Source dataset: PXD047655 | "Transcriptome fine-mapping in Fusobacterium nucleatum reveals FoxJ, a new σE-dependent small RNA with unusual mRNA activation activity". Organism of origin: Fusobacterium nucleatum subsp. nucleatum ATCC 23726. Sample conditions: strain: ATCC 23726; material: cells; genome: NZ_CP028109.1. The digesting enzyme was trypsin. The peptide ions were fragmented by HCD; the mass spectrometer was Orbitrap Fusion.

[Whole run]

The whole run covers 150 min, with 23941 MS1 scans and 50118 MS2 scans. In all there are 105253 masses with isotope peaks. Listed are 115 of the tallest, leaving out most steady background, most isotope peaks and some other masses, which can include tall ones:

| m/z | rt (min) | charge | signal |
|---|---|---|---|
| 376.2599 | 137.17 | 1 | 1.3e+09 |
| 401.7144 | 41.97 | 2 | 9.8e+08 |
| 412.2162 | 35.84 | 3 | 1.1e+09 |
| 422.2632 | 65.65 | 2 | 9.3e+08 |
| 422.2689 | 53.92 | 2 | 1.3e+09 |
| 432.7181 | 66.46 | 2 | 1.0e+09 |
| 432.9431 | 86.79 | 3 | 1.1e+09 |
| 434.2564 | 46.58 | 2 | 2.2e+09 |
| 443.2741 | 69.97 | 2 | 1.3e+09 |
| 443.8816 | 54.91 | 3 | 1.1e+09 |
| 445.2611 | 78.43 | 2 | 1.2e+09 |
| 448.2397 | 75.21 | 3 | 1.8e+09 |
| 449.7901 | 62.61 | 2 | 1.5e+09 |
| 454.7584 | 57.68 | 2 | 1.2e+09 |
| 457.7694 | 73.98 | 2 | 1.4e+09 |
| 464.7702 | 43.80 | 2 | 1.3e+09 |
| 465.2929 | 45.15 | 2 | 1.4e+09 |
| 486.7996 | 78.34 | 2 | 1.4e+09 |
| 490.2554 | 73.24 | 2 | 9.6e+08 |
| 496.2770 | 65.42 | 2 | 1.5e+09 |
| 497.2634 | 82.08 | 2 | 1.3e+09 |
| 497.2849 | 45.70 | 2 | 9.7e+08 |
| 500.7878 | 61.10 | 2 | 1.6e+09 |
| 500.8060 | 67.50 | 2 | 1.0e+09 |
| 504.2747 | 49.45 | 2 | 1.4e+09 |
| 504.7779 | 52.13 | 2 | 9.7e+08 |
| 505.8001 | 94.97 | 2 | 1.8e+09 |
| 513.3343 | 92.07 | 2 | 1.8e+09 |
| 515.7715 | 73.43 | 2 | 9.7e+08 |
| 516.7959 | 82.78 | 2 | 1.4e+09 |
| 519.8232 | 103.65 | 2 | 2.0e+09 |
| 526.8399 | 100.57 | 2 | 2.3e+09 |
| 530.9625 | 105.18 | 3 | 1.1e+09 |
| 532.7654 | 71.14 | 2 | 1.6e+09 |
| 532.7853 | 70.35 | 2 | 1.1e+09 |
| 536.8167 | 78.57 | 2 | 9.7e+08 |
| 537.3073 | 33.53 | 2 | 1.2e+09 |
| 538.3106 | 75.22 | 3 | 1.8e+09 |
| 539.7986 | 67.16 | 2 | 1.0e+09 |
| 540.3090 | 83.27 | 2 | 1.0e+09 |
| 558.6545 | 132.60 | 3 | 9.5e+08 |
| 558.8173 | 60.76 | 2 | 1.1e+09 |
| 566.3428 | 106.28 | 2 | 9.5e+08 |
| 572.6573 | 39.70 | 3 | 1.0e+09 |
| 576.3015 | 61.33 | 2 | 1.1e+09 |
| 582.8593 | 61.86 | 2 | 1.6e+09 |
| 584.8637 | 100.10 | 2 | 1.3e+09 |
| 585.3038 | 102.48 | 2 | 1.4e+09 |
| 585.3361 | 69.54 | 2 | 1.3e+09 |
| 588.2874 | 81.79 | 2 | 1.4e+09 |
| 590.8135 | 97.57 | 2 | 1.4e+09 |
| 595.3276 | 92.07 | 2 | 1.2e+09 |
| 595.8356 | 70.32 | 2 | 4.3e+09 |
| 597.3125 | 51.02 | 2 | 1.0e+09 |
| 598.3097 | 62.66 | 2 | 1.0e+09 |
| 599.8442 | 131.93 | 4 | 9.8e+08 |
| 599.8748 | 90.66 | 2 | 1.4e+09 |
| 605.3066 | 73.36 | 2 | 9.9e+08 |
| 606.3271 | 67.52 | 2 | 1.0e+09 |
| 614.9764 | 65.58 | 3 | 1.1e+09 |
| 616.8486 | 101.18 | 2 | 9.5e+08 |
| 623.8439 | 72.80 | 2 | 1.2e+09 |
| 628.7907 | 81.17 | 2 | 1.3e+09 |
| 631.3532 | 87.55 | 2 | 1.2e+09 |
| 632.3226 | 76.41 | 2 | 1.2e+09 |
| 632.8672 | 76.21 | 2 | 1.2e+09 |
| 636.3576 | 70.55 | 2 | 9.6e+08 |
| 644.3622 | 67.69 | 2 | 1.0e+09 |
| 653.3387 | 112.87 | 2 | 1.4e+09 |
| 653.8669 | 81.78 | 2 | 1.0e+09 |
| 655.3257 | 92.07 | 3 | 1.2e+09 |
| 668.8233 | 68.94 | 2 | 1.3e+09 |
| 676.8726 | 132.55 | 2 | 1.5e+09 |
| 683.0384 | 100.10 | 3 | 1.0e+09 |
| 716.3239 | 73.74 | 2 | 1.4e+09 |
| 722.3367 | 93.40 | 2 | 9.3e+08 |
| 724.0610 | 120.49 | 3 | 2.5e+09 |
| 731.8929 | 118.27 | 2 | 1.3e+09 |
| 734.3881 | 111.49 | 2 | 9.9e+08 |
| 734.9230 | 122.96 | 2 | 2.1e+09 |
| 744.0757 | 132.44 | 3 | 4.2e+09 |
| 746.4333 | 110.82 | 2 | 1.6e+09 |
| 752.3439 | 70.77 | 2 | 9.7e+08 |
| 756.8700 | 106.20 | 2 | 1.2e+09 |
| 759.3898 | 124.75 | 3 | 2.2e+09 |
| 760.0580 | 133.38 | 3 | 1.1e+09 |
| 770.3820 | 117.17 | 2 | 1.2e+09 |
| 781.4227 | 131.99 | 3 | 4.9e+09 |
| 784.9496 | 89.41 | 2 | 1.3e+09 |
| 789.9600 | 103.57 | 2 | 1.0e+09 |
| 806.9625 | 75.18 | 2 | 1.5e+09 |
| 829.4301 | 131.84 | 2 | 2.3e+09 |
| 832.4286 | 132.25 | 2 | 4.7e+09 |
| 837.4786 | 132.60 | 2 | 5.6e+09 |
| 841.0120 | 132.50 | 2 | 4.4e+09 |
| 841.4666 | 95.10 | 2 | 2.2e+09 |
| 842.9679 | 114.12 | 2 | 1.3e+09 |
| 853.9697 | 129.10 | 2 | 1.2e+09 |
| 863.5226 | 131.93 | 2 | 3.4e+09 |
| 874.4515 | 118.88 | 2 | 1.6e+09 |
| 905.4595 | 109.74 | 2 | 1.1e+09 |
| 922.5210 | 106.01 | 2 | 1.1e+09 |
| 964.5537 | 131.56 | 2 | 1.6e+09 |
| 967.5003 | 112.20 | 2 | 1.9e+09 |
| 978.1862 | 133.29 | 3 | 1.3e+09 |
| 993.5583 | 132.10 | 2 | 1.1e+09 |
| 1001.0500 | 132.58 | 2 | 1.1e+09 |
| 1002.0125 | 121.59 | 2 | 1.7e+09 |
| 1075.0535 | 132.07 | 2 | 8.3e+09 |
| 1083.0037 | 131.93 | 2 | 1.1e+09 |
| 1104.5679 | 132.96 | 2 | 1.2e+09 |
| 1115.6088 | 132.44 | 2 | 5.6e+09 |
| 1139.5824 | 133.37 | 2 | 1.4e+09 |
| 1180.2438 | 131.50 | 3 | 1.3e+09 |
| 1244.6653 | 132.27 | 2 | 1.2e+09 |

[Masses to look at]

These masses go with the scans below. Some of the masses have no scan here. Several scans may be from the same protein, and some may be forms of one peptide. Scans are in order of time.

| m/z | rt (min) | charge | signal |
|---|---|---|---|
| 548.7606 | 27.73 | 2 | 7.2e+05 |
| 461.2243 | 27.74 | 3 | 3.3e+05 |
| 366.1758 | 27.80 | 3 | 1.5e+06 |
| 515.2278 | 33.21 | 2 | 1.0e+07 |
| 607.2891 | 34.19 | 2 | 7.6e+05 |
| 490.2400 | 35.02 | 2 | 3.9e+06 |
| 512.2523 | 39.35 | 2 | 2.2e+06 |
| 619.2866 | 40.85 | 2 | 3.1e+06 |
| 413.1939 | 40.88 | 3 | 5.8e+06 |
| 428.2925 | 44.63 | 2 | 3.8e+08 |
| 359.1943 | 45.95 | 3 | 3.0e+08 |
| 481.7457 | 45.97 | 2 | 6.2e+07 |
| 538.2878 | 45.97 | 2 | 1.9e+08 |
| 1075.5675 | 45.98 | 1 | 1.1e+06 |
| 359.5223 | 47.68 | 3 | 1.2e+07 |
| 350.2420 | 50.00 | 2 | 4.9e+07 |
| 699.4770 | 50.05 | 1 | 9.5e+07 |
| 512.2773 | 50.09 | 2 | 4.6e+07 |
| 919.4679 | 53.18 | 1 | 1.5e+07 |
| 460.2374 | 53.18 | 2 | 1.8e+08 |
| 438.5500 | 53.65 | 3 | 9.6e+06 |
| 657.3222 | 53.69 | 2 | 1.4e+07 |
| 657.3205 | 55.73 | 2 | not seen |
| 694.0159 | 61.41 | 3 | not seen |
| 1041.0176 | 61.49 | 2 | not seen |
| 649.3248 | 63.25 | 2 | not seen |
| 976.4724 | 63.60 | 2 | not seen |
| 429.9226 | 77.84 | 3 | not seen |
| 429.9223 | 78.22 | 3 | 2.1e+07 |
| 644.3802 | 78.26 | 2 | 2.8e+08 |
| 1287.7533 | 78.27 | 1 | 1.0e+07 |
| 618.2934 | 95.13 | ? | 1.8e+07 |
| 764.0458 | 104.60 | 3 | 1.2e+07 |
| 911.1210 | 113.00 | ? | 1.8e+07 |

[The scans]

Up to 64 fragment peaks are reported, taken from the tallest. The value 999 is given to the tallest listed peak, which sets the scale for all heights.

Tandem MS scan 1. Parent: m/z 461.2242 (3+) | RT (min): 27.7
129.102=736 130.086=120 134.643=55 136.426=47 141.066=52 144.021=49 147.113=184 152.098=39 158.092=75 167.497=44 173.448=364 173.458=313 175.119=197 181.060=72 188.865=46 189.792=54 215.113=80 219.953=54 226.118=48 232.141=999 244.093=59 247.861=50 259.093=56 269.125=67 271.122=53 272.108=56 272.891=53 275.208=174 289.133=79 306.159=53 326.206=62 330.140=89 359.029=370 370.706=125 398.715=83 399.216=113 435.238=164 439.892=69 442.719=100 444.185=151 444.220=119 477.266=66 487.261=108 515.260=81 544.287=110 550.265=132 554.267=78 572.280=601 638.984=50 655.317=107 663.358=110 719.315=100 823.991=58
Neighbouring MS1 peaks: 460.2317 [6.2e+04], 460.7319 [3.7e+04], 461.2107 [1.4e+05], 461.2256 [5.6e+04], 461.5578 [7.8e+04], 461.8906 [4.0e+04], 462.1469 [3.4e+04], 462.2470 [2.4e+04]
Top candidate: ERTGAGM[+15.9949]LDC[+57.0215]KK
Confidence: firm, 99%
From: Elongation factor Ts (tsf, Q8R600)
Annotation: 129.102 y1-H2O, 130.086 y1-NH3, 147.113 y1, 269.125 b2-NH3, 275.208 y2, 435.238 y3, 439.892 p-CH4SO+++, 444.220 b4, 487.261 a5, 515.260 b5, 544.287 a6, 550.265 y4, 554.267 b6-H2O, 572.280 b6, 655.317 b7-CH4SO, 719.315 b7

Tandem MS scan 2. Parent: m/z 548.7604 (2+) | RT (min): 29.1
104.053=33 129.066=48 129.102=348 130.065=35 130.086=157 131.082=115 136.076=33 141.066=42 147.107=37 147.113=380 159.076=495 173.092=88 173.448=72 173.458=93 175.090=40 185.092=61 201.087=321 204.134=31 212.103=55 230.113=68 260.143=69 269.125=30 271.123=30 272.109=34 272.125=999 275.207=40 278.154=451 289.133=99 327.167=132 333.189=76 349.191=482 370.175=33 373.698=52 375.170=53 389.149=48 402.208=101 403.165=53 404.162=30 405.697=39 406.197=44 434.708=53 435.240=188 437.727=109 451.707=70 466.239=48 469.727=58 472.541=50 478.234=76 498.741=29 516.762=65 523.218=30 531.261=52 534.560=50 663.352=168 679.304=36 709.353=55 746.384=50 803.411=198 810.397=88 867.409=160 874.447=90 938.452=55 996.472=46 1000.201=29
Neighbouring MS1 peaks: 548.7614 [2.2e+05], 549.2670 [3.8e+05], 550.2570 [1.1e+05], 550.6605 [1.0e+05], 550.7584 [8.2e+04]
Compared with scan 1, the neutral mass is about 285.14 Da lighter. Recurring here: scan 1's y1, y2 and y3. Shifted by that mass: that scan's b4 to 159.076 (b2 here), b5 to 230.113 (b3 here).
Top candidate: TGAGM[+15.9949]LDC[+57.0215]KK
Confidence: firm, 99%
From: Elongation factor Ts (tsf, Q8R600)
Annotation: 104.053 M immonium, 129.102 y1-H2O, 130.086 y1-NH3, 131.082 a2, 141.066 b2-H2O, 147.113 y1, 159.076 b2, 212.103 b3-H2O, 230.113 b3, 269.125 b4-H2O, 275.207 y2, 370.175 b5-CH4SO, 373.698 y6-CH4SO++, 389.149 internal LDC[+57.0215], 404.162 internal DC[+57.0215]K, 405.697 y6++, 435.240 y3, 437.727 y8-CH4SO++, 469.727 y8++, 516.762 p-CH4SO++, 663.352 y5, 746.384 y6-CH4SO, 803.411 y7-CH4SO, 810.397 y6, 867.409 y7, 874.447 y8-CH4SO, 938.452 y8

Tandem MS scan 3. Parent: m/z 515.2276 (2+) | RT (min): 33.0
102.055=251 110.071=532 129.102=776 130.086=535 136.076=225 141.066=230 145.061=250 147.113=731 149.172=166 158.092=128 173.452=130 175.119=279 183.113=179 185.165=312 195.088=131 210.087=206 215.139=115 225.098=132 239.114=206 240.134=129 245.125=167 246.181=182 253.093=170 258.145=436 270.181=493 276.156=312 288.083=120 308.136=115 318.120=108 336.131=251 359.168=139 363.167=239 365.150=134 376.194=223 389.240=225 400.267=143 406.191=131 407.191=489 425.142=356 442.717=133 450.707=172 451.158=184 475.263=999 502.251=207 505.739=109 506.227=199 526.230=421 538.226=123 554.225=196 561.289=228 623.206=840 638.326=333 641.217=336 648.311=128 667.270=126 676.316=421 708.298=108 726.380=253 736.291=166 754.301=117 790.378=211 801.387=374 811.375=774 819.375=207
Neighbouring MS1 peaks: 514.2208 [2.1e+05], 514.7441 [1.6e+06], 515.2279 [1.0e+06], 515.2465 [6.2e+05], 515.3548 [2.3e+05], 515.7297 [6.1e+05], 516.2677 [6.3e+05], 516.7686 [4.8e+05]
Top candidate: ESHDGDIEK
Confidence: firm, 99%
From: Elongation factor Ts (tsf, Q8R600)
Annotation: 102.055 a1, 110.071 H immonium, 129.102 y1-H2O, 130.086 y1-NH3, 147.113 y1, 258.145 y2-H2O, 276.156 y2, 288.083 internal DGD, 336.131 b3-H2O, 389.240 y3, 407.191 y7++, 425.142 internal HDGD, 450.707 y8++, 451.158 b4-H2O, 506.227 p-H2O++, 561.289 y5, 623.206 b6-H2O, 641.217 b6, 676.316 y6, 736.291 b7-H2O, 754.301 b7

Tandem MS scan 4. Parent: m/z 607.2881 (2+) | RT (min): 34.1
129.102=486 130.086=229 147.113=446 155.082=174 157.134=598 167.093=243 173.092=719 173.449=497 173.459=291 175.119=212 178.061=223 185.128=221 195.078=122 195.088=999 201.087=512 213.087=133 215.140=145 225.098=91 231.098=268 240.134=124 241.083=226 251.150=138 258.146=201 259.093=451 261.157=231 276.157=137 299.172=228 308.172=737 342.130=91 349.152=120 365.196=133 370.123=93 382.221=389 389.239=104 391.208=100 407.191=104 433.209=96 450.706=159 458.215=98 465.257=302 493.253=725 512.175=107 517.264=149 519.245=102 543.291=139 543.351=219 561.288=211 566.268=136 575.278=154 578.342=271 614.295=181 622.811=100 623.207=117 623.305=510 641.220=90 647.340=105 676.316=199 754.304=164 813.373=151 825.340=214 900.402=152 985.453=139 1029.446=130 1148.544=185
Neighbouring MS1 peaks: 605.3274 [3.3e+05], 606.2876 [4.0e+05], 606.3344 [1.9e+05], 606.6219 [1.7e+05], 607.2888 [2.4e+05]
Against scan 3, the neutral mass is about 184.12 Da heavier. Shared peaks include scan 3's y1, y2, y3, y5, y6, y7++ and y8++. Shifted by that mass: that scan's b6 to 825.340 (b8 here).
Top candidate: ALESHDGDIEK
Confidence: firm, 99%
From: Elongation factor Ts (tsf, Q8R600)
Annotation: 129.102 y1-H2O, 130.086 y1-NH3, 147.113 y1, 157.134 a2, 185.128 b2, 258.146 y2-H2O, 276.157 y2, 389.239 y3, 407.191 y7++, 450.706 y8++, 561.288 y5, 676.316 y6, 813.373 y7, 825.340 b8, 900.402 y8, 1029.446 y9

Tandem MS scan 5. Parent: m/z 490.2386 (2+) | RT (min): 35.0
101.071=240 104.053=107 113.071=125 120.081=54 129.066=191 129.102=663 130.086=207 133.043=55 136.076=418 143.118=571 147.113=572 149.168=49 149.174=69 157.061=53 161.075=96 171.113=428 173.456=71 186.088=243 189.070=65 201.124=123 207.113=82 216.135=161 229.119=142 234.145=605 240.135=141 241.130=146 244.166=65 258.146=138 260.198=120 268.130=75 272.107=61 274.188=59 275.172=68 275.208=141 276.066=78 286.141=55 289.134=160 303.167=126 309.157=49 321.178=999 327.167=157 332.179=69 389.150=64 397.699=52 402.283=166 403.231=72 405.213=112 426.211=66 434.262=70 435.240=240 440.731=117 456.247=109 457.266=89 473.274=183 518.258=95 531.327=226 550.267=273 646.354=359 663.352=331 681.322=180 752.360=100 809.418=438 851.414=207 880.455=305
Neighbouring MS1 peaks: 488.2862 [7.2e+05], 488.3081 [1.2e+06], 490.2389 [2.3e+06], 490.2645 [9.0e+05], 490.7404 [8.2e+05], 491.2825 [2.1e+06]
Compared with scan 2, the neutral mass is about 117.04 Da lighter. The peaks in common include scan 2's y1, y2, y3 and y5.
Top candidate: GAGMLDC[+57.0215]KK
Confidence: firm, 99%
From: Elongation factor Ts (tsf, Q8R600)
Annotation: 101.071 a2, 104.053 M immonium, 129.066 b2, 129.102 y1-H2O, 130.086 y1-NH3, 133.043 C(cam) immonium, 147.113 y1, 186.088 b3, 275.208 y2, 332.179 y5++, 389.150 internal LDC[+57.0215], 397.699 y6++, 426.211 y7++, 435.240 y3, 550.267 y4, 663.352 y5, 851.414 y7

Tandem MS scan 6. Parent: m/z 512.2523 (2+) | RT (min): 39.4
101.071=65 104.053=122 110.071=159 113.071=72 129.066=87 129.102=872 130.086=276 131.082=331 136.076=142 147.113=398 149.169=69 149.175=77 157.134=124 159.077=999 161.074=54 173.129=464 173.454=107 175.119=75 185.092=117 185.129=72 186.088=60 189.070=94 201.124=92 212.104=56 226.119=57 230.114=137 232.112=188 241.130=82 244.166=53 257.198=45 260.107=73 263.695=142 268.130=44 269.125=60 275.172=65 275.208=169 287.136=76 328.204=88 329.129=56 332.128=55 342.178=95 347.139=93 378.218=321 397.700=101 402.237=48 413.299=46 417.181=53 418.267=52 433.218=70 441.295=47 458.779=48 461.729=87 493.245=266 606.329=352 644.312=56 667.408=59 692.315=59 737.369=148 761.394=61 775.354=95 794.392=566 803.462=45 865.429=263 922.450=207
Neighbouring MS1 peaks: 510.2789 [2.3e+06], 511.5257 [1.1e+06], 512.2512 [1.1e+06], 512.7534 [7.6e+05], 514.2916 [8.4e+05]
Compared with scan 5, this peptide measures about 44.03 Da heavier. Shared peaks include scan 5's y1 and y2. Shifted by that mass: that scan's b3 to 230.114.
Top candidate: TGAGMLDCKK
Confidence: firm, 99%
From: Elongation factor Ts (tsf, Q8R600)
Annotation: 101.071 internal GA-CO, 104.053 M immonium, 129.066 internal GA, 129.102 y1-H2O, 130.086 y1-NH3, 131.082 a2, 147.113 y1, 159.077 b2, 161.074 internal GM-CO, 186.088 internal GAG, 189.070 internal GM, 212.104 b3-H2O, 230.114 b3, 232.112 internal CK, 257.198 y2-H2O, 260.107 internal AGM, 269.125 b4-H2O, 275.208 y2, 287.136 b4, 332.128 internal LDC, 347.139 internal DCK, 378.218 y3, 397.700 y7++, 417.181 internal GMLD, 433.218 y8++, 461.729 y9++, 493.245 y4, 606.329 y5, 737.369 y6, 794.392 y7, 865.429 y8, 922.450 y9

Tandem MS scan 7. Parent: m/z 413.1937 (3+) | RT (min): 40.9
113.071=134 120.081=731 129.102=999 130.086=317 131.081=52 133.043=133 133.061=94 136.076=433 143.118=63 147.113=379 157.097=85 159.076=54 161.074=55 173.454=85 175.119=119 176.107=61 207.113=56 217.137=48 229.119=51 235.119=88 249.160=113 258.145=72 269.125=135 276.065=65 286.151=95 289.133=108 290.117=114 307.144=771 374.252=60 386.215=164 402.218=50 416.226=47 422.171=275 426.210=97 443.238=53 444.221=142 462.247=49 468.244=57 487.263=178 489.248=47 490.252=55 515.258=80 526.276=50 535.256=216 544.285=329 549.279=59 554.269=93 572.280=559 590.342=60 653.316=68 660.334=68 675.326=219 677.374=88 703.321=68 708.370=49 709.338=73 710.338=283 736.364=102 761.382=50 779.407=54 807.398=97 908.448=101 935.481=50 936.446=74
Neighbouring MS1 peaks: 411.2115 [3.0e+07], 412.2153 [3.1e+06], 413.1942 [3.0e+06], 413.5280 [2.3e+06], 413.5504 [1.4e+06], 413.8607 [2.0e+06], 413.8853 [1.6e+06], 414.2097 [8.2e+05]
Against scan 1, this peptide measures about 144.09 Da lighter. Recurring here: that scan's b4, b5, b6 and y1.
Top candidate: ERTGAGMLDC[+57.0215]K
Confidence: firm, 99%
From: Elongation factor Ts (tsf, Q8R600)
Annotation: 129.102 y1-H2O, 130.086 y1-NH3, 133.043 C(cam) immonium, 147.113 y1, 269.125 b2-NH3, 286.151 b2, 289.133 y2-H2O, 290.117 y2-NH3, 307.144 y2, 386.215 internal RTGA, 416.226 a4, 422.171 y3, 426.210 b4-H2O, 444.221 b4, 487.263 a5, 515.258 b5, 535.256 y4, 544.285 a6, 554.269 b6-H2O, 572.280 b6, 675.326 a7, 703.321 b7

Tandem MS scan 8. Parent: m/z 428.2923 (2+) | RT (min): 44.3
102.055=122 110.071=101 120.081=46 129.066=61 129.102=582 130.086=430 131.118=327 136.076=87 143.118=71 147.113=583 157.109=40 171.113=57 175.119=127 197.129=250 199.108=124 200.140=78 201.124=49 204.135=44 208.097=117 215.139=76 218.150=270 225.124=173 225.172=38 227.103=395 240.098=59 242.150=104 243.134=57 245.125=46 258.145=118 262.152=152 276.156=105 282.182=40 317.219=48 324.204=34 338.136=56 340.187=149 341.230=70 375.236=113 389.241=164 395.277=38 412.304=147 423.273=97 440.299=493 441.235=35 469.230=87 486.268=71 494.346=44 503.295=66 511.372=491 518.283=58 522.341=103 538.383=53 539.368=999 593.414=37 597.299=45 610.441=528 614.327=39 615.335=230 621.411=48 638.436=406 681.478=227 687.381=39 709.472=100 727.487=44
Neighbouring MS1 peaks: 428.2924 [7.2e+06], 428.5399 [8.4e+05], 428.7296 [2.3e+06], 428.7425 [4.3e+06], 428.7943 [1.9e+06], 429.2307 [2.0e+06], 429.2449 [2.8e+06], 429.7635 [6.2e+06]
Top candidate: RLAVVVAK
Confidence: firm, 99%
From: Elongation factor Ts (tsf, Q8R600)
Annotation: 129.102 y1-H2O, 130.086 y1-NH3, 147.113 y1, 200.140 y2-H2O, 201.124 y2-NH3, 218.150 y2, 317.219 y3, 324.204 b3-NH3, 341.230 b3, 412.304 a4, 423.273 b4-NH3, 440.299 b4, 511.372 a5, 522.341 b5-NH3, 539.368 b5, 610.441 a6, 621.411 b6-NH3, 638.436 b6, 681.478 a7, 709.472 b7

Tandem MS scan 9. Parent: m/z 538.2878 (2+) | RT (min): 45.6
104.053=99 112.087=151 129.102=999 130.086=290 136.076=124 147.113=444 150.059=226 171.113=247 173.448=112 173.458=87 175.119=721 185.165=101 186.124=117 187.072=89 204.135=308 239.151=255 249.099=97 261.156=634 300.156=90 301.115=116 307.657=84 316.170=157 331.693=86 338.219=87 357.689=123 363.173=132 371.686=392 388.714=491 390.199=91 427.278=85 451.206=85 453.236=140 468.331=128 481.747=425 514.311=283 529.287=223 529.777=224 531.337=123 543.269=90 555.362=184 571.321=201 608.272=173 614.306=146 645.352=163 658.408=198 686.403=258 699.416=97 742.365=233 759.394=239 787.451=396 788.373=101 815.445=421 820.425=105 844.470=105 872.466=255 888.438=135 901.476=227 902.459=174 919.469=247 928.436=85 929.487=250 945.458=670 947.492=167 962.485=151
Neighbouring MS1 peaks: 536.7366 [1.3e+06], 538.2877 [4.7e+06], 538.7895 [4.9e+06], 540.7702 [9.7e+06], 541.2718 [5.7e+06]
Top candidate: IGENMSLRR
Confidence: firm, 99%
From: Elongation factor Ts (tsf, Q8R600)
Annotation: 104.053 M immonium, 112.087 R-NH3 immonium, 171.113 b2, 175.119 y1, 300.156 b3, 301.115 internal GEN, 331.693 y5++, 388.714 y6++, 427.278 y3-NH3, 453.236 y7++, 481.747 y8++, 514.311 y4-NH3, 529.287 p-H2O++, 529.777 p-NH3++, 531.337 y4, 645.352 y5-NH3, 759.394 y6-NH3, 888.438 y7-NH3, 945.458 y8-NH3, 962.485 y8
Apparently also in the isolation window: VRVISMEGGK (2+, m/z 538.30): 147.113 y1, 204.135 y2, 261.156 y3, 390.199 y4, 468.331 b4, 555.362 b5, 608.272 y6, 686.403 b6, 815.445 b7, 820.425 y8, 872.466 b8, 929.487 b9

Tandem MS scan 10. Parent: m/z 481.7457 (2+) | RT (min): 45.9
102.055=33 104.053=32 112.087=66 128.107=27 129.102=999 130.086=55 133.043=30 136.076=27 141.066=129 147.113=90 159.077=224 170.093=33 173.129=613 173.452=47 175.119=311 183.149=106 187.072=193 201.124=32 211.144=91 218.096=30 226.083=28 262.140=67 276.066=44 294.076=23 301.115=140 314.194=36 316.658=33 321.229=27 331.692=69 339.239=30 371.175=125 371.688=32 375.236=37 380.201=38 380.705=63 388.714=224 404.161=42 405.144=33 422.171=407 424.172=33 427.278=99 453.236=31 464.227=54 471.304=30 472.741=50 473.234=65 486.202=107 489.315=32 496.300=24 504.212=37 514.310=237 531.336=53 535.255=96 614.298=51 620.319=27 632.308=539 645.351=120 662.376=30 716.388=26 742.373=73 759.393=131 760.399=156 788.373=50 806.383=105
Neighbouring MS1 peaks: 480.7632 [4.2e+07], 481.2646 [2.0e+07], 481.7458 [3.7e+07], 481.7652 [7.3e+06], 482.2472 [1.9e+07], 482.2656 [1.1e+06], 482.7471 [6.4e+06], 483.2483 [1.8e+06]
Relative to scan 9, this peptide measures about 113.08 Da lighter. The two peak together, so the shorter may have broken off the longer in the ion source. Recurring here: that scan's y1, y4, y5++, y6++ and y7++. Shifted by that mass: that scan's b3 to 187.072 (b2 here).
Top candidate: GENMSLRR
Confidence: firm, 99%
From: Elongation factor Ts (tsf, Q8R600)
Annotation: 102.055 E immonium, 104.053 M immonium, 112.087 R-NH3 immonium, 159.077 a2, 175.119 y1, 187.072 b2, 301.115 b3, 314.194 y2-NH3, 331.692 y5++, 380.201 y6-NH3++, 388.714 y6++, 427.278 y3-NH3, 453.236 y7++, 472.741 p-H2O++, 473.234 p-NH3++, 514.310 y4-NH3, 531.336 y4, 645.351 y5-NH3, 662.376 y5, 759.393 y6-NH3, 788.373 b7

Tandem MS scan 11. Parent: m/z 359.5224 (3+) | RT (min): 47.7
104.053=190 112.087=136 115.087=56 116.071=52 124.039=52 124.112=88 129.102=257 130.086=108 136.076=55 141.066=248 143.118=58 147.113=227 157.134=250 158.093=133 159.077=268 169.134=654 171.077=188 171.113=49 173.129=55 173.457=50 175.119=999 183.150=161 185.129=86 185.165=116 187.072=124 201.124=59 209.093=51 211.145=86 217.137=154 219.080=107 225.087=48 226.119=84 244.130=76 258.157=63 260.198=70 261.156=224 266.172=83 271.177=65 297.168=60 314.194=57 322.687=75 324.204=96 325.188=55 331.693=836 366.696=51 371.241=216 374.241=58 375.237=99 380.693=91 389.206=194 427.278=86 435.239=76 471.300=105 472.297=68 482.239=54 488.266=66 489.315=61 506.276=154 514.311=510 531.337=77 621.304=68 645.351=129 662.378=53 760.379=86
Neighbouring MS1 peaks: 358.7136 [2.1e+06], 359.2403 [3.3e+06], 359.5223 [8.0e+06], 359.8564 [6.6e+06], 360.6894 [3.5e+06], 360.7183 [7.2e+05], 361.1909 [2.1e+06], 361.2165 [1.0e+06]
Against scan 9, the neutral mass is about 0.98 Da heavier. Shared peaks include that scan's b2, y1, y4 and y5++. Shifted by that mass, divided by the ion's charge: scan 9's y6++ to 389.206, y8++ to 482.239.
Top candidate: IGEN[+0.9840]MSLRR
Confidence: firm, 99%
From: Elongation factor Ts (tsf, Q8R600)
Annotation: 104.053 M immonium, 112.087 R-NH3 immonium, 143.118 a2, 158.093 y1-NH3, 159.077 internal GE-CO, 171.113 b2, 173.129 internal SL-CO, 175.119 y1, 187.072 internal GE, 201.124 internal SL, 219.080 internal MS, 266.172 y4++, 314.194 y2-NH3, 322.687 y5-H2O++, 331.693 y5++, 380.693 y6-NH3++, 389.206 y6++, 427.278 y3-NH3, 482.239 y8++, 488.266 internal MSLR, 514.311 y4-NH3, 531.337 y4, 645.351 y5-NH3, 662.378 y5, 760.379 y6-NH3

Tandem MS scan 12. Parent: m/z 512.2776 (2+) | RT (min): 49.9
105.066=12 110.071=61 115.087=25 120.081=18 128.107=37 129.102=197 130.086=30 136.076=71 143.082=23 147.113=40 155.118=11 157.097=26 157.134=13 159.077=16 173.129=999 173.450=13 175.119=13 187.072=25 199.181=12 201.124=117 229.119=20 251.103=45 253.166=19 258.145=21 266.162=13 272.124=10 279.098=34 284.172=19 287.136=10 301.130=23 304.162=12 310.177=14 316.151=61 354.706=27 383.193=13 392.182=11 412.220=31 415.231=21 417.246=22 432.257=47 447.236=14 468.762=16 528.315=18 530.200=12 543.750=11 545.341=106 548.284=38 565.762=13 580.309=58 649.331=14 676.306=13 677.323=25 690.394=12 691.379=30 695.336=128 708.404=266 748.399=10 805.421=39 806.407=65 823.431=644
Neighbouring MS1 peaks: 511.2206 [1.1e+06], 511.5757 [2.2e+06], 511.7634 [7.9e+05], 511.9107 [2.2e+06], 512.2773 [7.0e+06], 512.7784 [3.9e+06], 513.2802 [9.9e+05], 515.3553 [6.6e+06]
Top candidate: SIDYLREK
Confidence: firm, 99%
From: Elongation factor Ts (tsf, Q8R600)
Annotation: 129.102 y1-H2O, 130.086 y1-NH3, 136.076 Y immonium, 147.113 y1, 173.129 a2, 201.124 b2, 229.119 internal ID, 251.103 internal DY-CO, 258.145 y2-H2O, 279.098 internal DY, 316.151 b3, 354.706 y5++, 392.182 internal IDY, 412.220 y6++, 415.231 y3-NH3, 432.257 y3, 468.762 y7++, 528.315 y4-NH3, 545.341 y4, 548.284 internal DYLR, 690.394 y5-H2O, 691.379 y5-NH3, 708.404 y5, 748.399 b6, 805.421 y6-H2O, 806.407 y6-NH3, 823.431 y6

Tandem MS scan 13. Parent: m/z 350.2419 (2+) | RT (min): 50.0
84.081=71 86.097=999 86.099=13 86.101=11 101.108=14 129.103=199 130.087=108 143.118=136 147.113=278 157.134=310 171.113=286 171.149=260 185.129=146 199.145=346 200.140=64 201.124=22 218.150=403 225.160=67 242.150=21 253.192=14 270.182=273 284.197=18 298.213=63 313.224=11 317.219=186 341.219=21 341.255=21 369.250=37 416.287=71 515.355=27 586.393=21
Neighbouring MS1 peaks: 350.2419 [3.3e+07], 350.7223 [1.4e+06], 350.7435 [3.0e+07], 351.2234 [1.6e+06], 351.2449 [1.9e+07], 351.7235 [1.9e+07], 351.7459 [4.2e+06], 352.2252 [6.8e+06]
Against scan 8, this peptide measures about 156.10 Da lighter. The peaks in common include scan 8's y1, y2 and y3. Moved by the same mass: scan 8's b3 to 185.129 (b2 here), b4 to 284.197 (b3 here).
Top candidate: LAVVVAK
Confidence: firm, 99%
From: Elongation factor Ts (tsf, Q8R600)
Annotation: 84.081 K-NH3 immonium, 86.097 L/I immonium, 101.108 K immonium, 129.103 y1-H2O, 130.087 y1-NH3, 143.118 internal AV-CO, 147.113 y1, 157.134 a2, 171.113 internal AV, 171.149 internal VV-CO, 185.129 b2, 199.145 internal VV, 200.140 y2-H2O, 201.124 y2-NH3, 218.150 y2, 270.182 internal AVV, 284.197 b3, 298.213 internal VVV, 317.219 y3, 369.250 internal AVVV, 416.287 y4, 515.355 y5, 586.393 y6

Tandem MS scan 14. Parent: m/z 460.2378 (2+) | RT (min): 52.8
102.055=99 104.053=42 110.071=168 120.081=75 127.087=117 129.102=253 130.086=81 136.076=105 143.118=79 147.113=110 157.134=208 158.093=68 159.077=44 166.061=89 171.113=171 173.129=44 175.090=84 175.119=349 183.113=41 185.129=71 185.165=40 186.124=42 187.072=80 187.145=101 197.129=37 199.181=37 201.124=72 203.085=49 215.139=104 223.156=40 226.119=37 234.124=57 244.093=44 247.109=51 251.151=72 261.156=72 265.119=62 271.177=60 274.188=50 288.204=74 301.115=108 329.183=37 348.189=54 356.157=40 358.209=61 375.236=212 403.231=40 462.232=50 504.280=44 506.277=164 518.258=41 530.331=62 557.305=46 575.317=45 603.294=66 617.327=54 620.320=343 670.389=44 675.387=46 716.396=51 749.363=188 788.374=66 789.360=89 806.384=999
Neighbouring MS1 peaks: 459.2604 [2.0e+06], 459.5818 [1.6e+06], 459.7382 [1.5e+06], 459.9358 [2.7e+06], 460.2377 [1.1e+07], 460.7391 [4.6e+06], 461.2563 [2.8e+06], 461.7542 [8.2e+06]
Against scan 9, this peptide measures about 156.10 Da lighter. Shared peaks include scan 9's b2 and y1. Shifted by that mass: that scan's y4 to 375.236 (y3 here), y8 to 806.384 (y7 here).
Top candidate: IGENMSLR
Confidence: firm, 99%
From: Elongation factor Ts (tsf, Q8R600)
Annotation: 102.055 E immonium, 104.053 M immonium, 143.118 a2, 158.093 y1-NH3, 159.077 internal GE-CO, 171.113 b2, 173.129 internal SL-CO, 175.119 y1, 183.113 internal SL-H2O, 187.072 internal GE, 201.124 internal SL, 244.093 internal EN, 271.177 y2-NH3, 288.204 y2, 301.115 internal GEN, 358.209 y3-NH3, 375.236 y3, 506.277 y4, 603.294 y5-NH3, 620.320 y5, 749.363 y6, 788.374 y7-H2O, 789.360 y7-NH3, 806.384 y7

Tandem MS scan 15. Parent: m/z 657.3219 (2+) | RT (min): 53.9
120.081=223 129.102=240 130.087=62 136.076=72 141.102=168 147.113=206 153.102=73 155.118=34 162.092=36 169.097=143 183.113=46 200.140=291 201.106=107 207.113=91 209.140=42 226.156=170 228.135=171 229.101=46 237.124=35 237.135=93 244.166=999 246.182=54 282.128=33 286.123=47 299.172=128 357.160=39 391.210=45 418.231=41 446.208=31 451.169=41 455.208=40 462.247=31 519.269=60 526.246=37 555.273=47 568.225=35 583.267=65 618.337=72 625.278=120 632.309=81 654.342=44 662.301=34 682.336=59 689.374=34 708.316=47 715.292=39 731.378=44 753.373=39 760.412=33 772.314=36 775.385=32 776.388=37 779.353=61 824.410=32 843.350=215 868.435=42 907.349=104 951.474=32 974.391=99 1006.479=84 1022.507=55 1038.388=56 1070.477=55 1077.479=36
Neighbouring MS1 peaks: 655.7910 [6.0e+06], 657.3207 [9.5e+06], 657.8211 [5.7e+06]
Top candidate: NIAM[+15.9949]HVAAMDPK
Confidence: firm, 99%
From: Elongation factor Ts (tsf, Q8R600)
Annotation: 129.102 y1-H2O, 130.087 y1-NH3, 147.113 y1, 200.140 a2, 209.140 internal HV-CO, 226.156 y2-H2O, 228.135 b2, 237.135 internal HV, 244.166 y2, 299.172 b3, 446.208 b4, 455.208 internal AM[+15.9949]HV, 519.269 b5-CH4SO, 555.273 a5, 583.267 b5, 618.337 b6-CH4SO, 632.309 y6, 654.342 a6, 682.336 b6, 689.374 b7-CH4SO, 731.378 y7, 753.373 b7, 760.412 b8-CH4SO, 824.410 b8, 868.435 y8, 951.474 y9-CH4SO, 1006.479 b10-CH4SO, 1022.507 y10-CH4SO, 1070.477 b10

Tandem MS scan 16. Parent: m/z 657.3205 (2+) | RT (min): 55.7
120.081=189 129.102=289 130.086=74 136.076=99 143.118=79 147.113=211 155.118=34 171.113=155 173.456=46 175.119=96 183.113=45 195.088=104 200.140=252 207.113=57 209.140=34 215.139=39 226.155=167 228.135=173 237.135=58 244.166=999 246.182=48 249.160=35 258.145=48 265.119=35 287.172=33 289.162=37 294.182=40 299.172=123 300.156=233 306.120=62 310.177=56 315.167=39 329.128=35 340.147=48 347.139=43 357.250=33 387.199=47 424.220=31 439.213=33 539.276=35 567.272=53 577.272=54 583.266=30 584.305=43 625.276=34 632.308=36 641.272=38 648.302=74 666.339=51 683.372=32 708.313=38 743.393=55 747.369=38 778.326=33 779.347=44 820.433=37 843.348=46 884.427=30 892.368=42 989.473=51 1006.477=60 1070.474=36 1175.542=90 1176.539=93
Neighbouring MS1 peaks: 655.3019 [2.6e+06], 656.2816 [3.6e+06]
Same precursor as scan 15, but 2 min later. A modification may sit on another residue here, which would move the fragments between the two sites. Recurring here: that scan's b2, b3, b10, y1 and y2.
Top candidate: NIAMHVAAM[+15.9949]DPK
Confidence: firm, 99%
From: Elongation factor Ts (tsf, Q8R600)
Annotation: 129.102 y1-H2O, 130.086 y1-NH3, 147.113 y1, 200.140 a2, 226.155 y2-H2O, 228.135 b2, 244.166 y2, 299.172 b3, 439.213 internal AMHV, 539.276 a5, 567.272 b5, 584.305 y6-CH4SO, 648.302 y6, 666.339 b6, 683.372 y7-CH4SO, 747.369 y7, 820.433 y8-CH4SO, 884.427 y8, 1006.477 b10-CH4SO, 1070.474 b10

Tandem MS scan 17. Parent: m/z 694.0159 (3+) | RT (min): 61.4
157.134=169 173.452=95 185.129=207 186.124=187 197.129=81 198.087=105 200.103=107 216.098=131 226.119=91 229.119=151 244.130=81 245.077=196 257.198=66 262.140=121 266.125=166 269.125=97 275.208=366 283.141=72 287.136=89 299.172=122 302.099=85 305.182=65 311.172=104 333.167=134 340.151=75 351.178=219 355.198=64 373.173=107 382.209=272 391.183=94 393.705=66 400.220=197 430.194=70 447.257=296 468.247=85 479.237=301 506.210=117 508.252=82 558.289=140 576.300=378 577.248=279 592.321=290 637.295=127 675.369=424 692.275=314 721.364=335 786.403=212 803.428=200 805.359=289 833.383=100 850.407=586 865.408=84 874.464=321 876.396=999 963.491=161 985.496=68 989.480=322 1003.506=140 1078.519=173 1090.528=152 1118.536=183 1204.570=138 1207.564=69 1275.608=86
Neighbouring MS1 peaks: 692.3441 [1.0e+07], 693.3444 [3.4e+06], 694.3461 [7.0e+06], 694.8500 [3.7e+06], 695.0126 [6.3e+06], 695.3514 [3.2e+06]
Top candidate: NVHQLEELNEAQVEGDKK
Confidence: firm, 99%
From: Elongation factor Ts (tsf, Q8R600)
Annotation: 186.124 a2, 200.103 internal AQ, 229.119 internal VE, 244.130 internal DK, 257.198 y2-H2O, 266.125 internal HQ, 275.208 y2, 302.099 internal EGD, 333.167 b3-H2O, 351.178 b3, 393.705 y7-NH3++, 430.194 internal EGDK, 447.257 y4, 479.237 b4, 508.252 internal HQLE, 558.289 y5-H2O, 576.300 y5, 592.321 b5, 675.369 y6, 721.364 b6, 786.403 y7-NH3, 803.428 y7, 833.383 b7-NH3, 850.407 b7, 874.464 y8, 963.491 b8, 985.496 y9-H2O, 1003.506 y9
Apparently also in the isolation window: IANTIAIDADEDK (2+, m/z 694.85): 185.129 b2, 262.140 y2, 299.172 b3, 391.183 y3, 400.220 b4, 506.210 y4, 577.248 y5, 692.275 y6, 805.359 y7, 876.396 y8, 989.480 y9, 1090.528 y10, 1204.570 y11, 1275.608 y12

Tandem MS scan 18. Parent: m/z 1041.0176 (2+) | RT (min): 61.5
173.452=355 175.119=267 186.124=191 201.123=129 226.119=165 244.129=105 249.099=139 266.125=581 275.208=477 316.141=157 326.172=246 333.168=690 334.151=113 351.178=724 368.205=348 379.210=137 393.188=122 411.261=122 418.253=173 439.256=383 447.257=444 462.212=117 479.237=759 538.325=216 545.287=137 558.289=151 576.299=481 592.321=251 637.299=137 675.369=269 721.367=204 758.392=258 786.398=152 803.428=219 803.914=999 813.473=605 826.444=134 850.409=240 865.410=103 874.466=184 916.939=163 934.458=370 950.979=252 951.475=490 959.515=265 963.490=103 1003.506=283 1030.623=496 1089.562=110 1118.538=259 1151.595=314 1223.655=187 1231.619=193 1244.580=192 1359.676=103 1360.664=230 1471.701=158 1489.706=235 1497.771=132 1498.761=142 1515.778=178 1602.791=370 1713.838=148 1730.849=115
Compared with scan 17, the neutral mass is about 0.99 Da heavier. The peaks in common include that scan's b8, y2, y4, y5, y6, y7, y8 and y9.
Top candidate: NVHQLEELN[+0.9840]EAQVEGDKK
Confidence: firm, 99%
From: Elongation factor Ts (tsf, Q8R600)
Annotation: 186.124 a2, 244.129 internal DK, 266.125 internal HQ, 275.208 y2, 333.168 b3-H2O, 334.151 b3-NH3, 351.178 b3, 379.210 internal HQL, 447.257 y4, 462.212 b4-NH3, 479.237 b4, 558.289 y5-H2O, 576.299 y5, 592.321 b5, 675.369 y6, 721.367 b6, 786.398 y7-NH3, 803.428 y7, 850.409 b7, 874.466 y8, 934.458 y16++, 963.490 b8, 1003.506 y9, 1118.538 y10, 1231.619 y11, 1360.664 y12, 1471.701 y13-H2O, 1489.706 y13, 1602.791 y14, 1730.849 y15

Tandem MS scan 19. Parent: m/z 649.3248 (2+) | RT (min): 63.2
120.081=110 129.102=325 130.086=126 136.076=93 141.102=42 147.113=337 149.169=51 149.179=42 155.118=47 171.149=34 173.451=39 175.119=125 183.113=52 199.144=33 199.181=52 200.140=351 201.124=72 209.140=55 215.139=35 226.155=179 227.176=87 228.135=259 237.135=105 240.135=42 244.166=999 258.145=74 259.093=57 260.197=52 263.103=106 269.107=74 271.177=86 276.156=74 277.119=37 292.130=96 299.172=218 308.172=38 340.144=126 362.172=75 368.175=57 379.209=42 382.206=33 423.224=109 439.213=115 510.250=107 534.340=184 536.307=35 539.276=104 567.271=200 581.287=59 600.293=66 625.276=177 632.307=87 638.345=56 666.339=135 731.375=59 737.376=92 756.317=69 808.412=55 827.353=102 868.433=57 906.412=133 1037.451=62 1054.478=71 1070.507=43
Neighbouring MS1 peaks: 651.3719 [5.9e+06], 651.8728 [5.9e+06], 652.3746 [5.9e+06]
Relative to scan 16, this peptide measures about 15.99 Da lighter. The peaks in common include scan 16's b2, b3, b5, b6, y1 and y2. Moved by the same mass: that scan's b10 to 1054.478, y6 to 632.307, y7 to 731.375, y8 to 868.433.
Top candidate: NIAMHVAAMDPK
Confidence: firm, 99%
From: Elongation factor Ts (tsf, Q8R600)
Annotation: 129.102 y1-H2O, 130.086 y1-NH3, 147.113 y1, 200.140 a2, 209.140 internal HV-CO, 226.155 y2-H2O, 228.135 b2, 237.135 internal HV, 244.166 y2, 269.107 internal MH, 271.177 a3, 299.172 b3, 308.172 internal HVA, 340.144 internal AMH, 368.175 internal MHV, 379.209 internal HVAA, 439.213 internal AMHV, 539.276 a5, 567.271 b5, 632.307 y6, 638.345 a6, 666.339 b6, 731.375 y7, 737.376 b7, 808.412 b8, 868.433 y8, 1037.451 b10-NH3, 1054.478 b10, 1070.507 y10

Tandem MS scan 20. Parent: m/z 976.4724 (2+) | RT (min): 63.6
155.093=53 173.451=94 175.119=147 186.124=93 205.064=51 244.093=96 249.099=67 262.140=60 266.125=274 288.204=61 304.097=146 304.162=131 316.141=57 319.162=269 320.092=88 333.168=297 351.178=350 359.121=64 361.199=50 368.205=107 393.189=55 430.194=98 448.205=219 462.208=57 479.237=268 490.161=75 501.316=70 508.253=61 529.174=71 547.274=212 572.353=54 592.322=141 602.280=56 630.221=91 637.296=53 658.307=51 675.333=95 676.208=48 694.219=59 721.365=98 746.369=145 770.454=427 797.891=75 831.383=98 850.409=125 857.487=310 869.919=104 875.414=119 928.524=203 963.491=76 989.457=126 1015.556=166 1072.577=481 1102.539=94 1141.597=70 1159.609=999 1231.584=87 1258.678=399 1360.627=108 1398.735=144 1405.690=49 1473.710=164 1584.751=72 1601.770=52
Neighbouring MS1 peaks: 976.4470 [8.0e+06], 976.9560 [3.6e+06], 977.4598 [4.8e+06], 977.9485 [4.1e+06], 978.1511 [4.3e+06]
Relative to scan 17, this peptide measures about 128.10 Da lighter. The peaks in common include that scan's b3, b4, b5, b6, b7 and b8. Moved by the same mass: that scan's y4 to 319.162 (y3 here), y5 to 448.205 (y4 here), y6 to 547.274 (y5 here), y7 to 675.333 (y6 here), y8 to 746.369 (y7 here).
Top candidate: NVHQLEELNEAQVEGDK
Confidence: firm, 99%
From: Elongation factor Ts (tsf, Q8R600)
Annotation: 186.124 a2, 262.140 y2, 319.162 y3, 333.168 b3-H2O, 351.178 b3, 430.194 y4-H2O, 448.205 y4, 462.208 b4-NH3, 479.237 b4, 508.253 internal HQLE, 547.274 y5, 592.322 b5, 658.307 y6-NH3, 675.333 y6, 721.365 b6, 746.369 y7, 850.409 b7, 869.919 y15++, 875.414 y8, 963.491 b8, 989.457 y9, 1102.539 y10, 1231.584 y11, 1360.627 y12, 1473.710 y13, 1584.751 y14-NH3, 1601.770 y14
Apparently also in the isolation window: MGDADGM[+15.9949]VSGSASPTANVLR (2+, m/z 976.45): 175.119 y1, 288.204 y2, 304.097 b3, 490.161 b5, 501.316 y4, 572.353 y5, 694.219 b7, 770.454 y7, 857.487 y8, 928.524 y9, 1015.556 y10, 1072.577 y11, 1159.609 y12, 1258.678 y13

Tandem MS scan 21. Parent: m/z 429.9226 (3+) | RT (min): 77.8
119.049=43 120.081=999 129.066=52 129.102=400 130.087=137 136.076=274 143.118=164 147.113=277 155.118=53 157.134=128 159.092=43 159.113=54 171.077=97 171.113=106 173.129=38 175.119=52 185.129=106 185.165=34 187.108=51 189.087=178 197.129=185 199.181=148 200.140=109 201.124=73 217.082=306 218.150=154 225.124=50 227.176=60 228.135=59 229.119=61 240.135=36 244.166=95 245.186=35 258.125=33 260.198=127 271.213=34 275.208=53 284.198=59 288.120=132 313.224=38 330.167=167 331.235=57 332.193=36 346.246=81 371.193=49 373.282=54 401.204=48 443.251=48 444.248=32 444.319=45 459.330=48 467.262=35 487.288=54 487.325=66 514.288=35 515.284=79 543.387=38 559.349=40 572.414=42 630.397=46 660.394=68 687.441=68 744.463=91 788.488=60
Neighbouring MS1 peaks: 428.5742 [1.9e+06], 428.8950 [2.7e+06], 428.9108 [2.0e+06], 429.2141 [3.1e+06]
Top candidate: KVSEALTDLIAK
Confidence: firm, 99%
From: Elongation factor Ts (tsf, Q8R600)
Annotation: 129.102 y1-H2O, 130.087 y1-NH3, 147.113 y1, 200.140 y2-H2O, 201.124 y2-NH3, 218.150 y2, 313.224 y3-H2O, 331.235 y3, 444.248 b4, 444.319 y4, 487.288 y9++, 515.284 b5, 559.349 y5, 660.394 y6

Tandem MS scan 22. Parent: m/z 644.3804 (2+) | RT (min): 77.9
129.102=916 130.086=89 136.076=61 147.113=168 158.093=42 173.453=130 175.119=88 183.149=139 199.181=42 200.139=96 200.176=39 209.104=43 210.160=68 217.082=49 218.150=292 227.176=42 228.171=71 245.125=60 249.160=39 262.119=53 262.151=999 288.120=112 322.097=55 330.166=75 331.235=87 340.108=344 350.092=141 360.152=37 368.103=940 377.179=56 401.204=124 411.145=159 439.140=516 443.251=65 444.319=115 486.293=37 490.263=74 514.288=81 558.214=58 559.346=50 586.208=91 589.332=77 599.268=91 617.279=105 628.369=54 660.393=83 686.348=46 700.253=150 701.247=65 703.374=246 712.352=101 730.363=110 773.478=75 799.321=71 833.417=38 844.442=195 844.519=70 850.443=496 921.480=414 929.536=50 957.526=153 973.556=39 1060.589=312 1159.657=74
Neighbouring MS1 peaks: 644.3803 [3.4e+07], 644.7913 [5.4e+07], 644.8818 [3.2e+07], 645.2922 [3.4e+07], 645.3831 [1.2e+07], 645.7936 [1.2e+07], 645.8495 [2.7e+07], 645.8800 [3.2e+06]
The same neutral mass as scan 21, at another charge and at about the same time. Shared peaks include scan 21's y1, y2, y3, y4, y5 and y6.
Top candidate: KVSEALTDLIAK
Confidence: firm, 99%
From: Elongation factor Ts (tsf, Q8R600)
Annotation: 129.102 y1-H2O, 130.086 y1-NH3, 147.113 y1, 200.139 y2-H2O, 200.176 a2, 210.160 b2-H2O, 218.150 y2, 228.171 b2, 288.120 internal SEA, 330.166 internal LTD, 331.235 y3, 401.204 internal SEAL, 443.251 internal LTDL, 444.319 y4, 559.346 y5, 628.369 b6, 660.393 y6, 773.478 y7, 844.442 b8, 844.519 y8, 929.536 a9, 957.526 b9, 973.556 y9, 1060.589 y10, 1159.657 y11

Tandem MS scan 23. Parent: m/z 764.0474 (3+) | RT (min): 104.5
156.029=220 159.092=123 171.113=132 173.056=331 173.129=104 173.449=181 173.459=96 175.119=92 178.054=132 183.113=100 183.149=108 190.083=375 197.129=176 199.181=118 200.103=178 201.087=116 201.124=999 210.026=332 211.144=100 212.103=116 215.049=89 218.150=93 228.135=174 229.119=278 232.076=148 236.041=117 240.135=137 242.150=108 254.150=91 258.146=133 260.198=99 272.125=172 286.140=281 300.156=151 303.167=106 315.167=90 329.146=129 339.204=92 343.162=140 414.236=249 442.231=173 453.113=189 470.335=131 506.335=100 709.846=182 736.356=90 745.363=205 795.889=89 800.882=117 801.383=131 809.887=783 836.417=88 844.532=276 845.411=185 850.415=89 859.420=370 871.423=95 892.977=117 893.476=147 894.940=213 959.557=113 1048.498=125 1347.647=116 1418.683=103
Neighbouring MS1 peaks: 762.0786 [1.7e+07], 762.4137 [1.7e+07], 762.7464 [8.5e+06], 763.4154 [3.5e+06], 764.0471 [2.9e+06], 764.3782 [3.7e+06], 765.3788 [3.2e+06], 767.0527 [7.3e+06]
Top candidate: VGDGIEKKEEDFAAEVAAQING
Confidence: firm, 99%
From: a variant or close relative of Elongation factor Ts (tsf, Q8R600)
Annotation: 173.056 y2-NH3, 190.083 y2, 242.150 internal VAA, 272.125 b3, 286.140 y3-NH3, 300.156 internal GIE, 303.167 y3, 329.146 b4, 343.162 internal GDGI, 414.236 b8++, 442.231 b5, 709.846 b13++, 736.356 b14-H2O++, 745.363 b14++, 800.882 b15-H2O++, 801.383 b15-H2O++ isotope, 809.887 b15++, 850.415 b16-H2O++, 859.420 b16++, 894.940 b17++, 1347.647 b12, 1418.683 b13

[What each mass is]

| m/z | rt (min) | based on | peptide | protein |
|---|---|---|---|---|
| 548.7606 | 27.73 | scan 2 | TGAGM[+15.9949]LDC[+57.0215]KK | tsf |
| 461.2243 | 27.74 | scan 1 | ERTGAGM[+15.9949]LDC[+57.0215]KK | tsf |
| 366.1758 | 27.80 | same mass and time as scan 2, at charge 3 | TGAGM[+15.9949]LDC[+57.0215]KK | tsf |
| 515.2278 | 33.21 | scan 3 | ESHDGDIEK | tsf |
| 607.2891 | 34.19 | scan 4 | ALESHDGDIEK | tsf |
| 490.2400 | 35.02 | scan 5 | GAGMLDC[+57.0215]KK | tsf |
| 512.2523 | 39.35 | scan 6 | TGAGMLDCKK | tsf |
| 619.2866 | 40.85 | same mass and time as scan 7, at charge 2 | ERTGAGMLDC[+57.0215]K | tsf |
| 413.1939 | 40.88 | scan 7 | ERTGAGMLDC[+57.0215]K | tsf |
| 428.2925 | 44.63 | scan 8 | RLAVVVAK | tsf |
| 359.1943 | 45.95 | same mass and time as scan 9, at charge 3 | IGENMSLRR | tsf |
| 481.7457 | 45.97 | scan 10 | GENMSLRR | tsf |
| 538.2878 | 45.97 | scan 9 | IGENMSLRR | tsf |
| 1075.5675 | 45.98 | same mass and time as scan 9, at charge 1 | IGENMSLRR | tsf |
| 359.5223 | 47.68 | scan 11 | IGEN[+0.9840]MSLRR | tsf |
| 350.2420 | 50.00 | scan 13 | LAVVVAK | tsf |
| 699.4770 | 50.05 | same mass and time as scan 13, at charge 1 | LAVVVAK | tsf |
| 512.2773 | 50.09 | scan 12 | SIDYLREK | tsf |
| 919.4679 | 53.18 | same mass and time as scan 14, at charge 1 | IGENMSLR | tsf |
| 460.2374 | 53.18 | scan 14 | IGENMSLR | tsf |
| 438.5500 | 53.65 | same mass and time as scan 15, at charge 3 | NIAM[+15.9949]HVAAMDPK | tsf |
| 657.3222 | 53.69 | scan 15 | NIAM[+15.9949]HVAAMDPK | tsf |
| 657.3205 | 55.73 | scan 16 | NIAMHVAAM[+15.9949]DPK | tsf |
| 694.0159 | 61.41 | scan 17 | NVHQLEELNEAQVEGDKK | tsf |
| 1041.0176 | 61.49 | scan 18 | NVHQLEELN[+0.9840]EAQVEGDKK | tsf |
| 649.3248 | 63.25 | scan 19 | NIAMHVAAMDPK | tsf |
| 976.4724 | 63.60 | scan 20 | NVHQLEELNEAQVEGDK | tsf |
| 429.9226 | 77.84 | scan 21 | KVSEALTDLIAK | tsf |
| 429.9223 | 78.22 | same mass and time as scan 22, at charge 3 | KVSEALTDLIAK | tsf |
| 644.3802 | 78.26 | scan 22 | KVSEALTDLIAK | tsf |
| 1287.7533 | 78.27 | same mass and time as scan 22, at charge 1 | KVSEALTDLIAK | tsf |
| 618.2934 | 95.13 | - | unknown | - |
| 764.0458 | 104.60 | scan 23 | VGDGIEKKEEDFAAEVAAQING | a variant or close relative of tsf |
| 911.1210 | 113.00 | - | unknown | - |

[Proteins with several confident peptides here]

- Scans 1, 2, 3, 4, 5, 6, 7, 8, 9, 10, 11, 12, 13, 14, 15, 16, 17, 18, 19, 20, 21, 22 and 23: 17 peptides of Elongation factor Ts (tsf, Q8R600) or of its close relatives.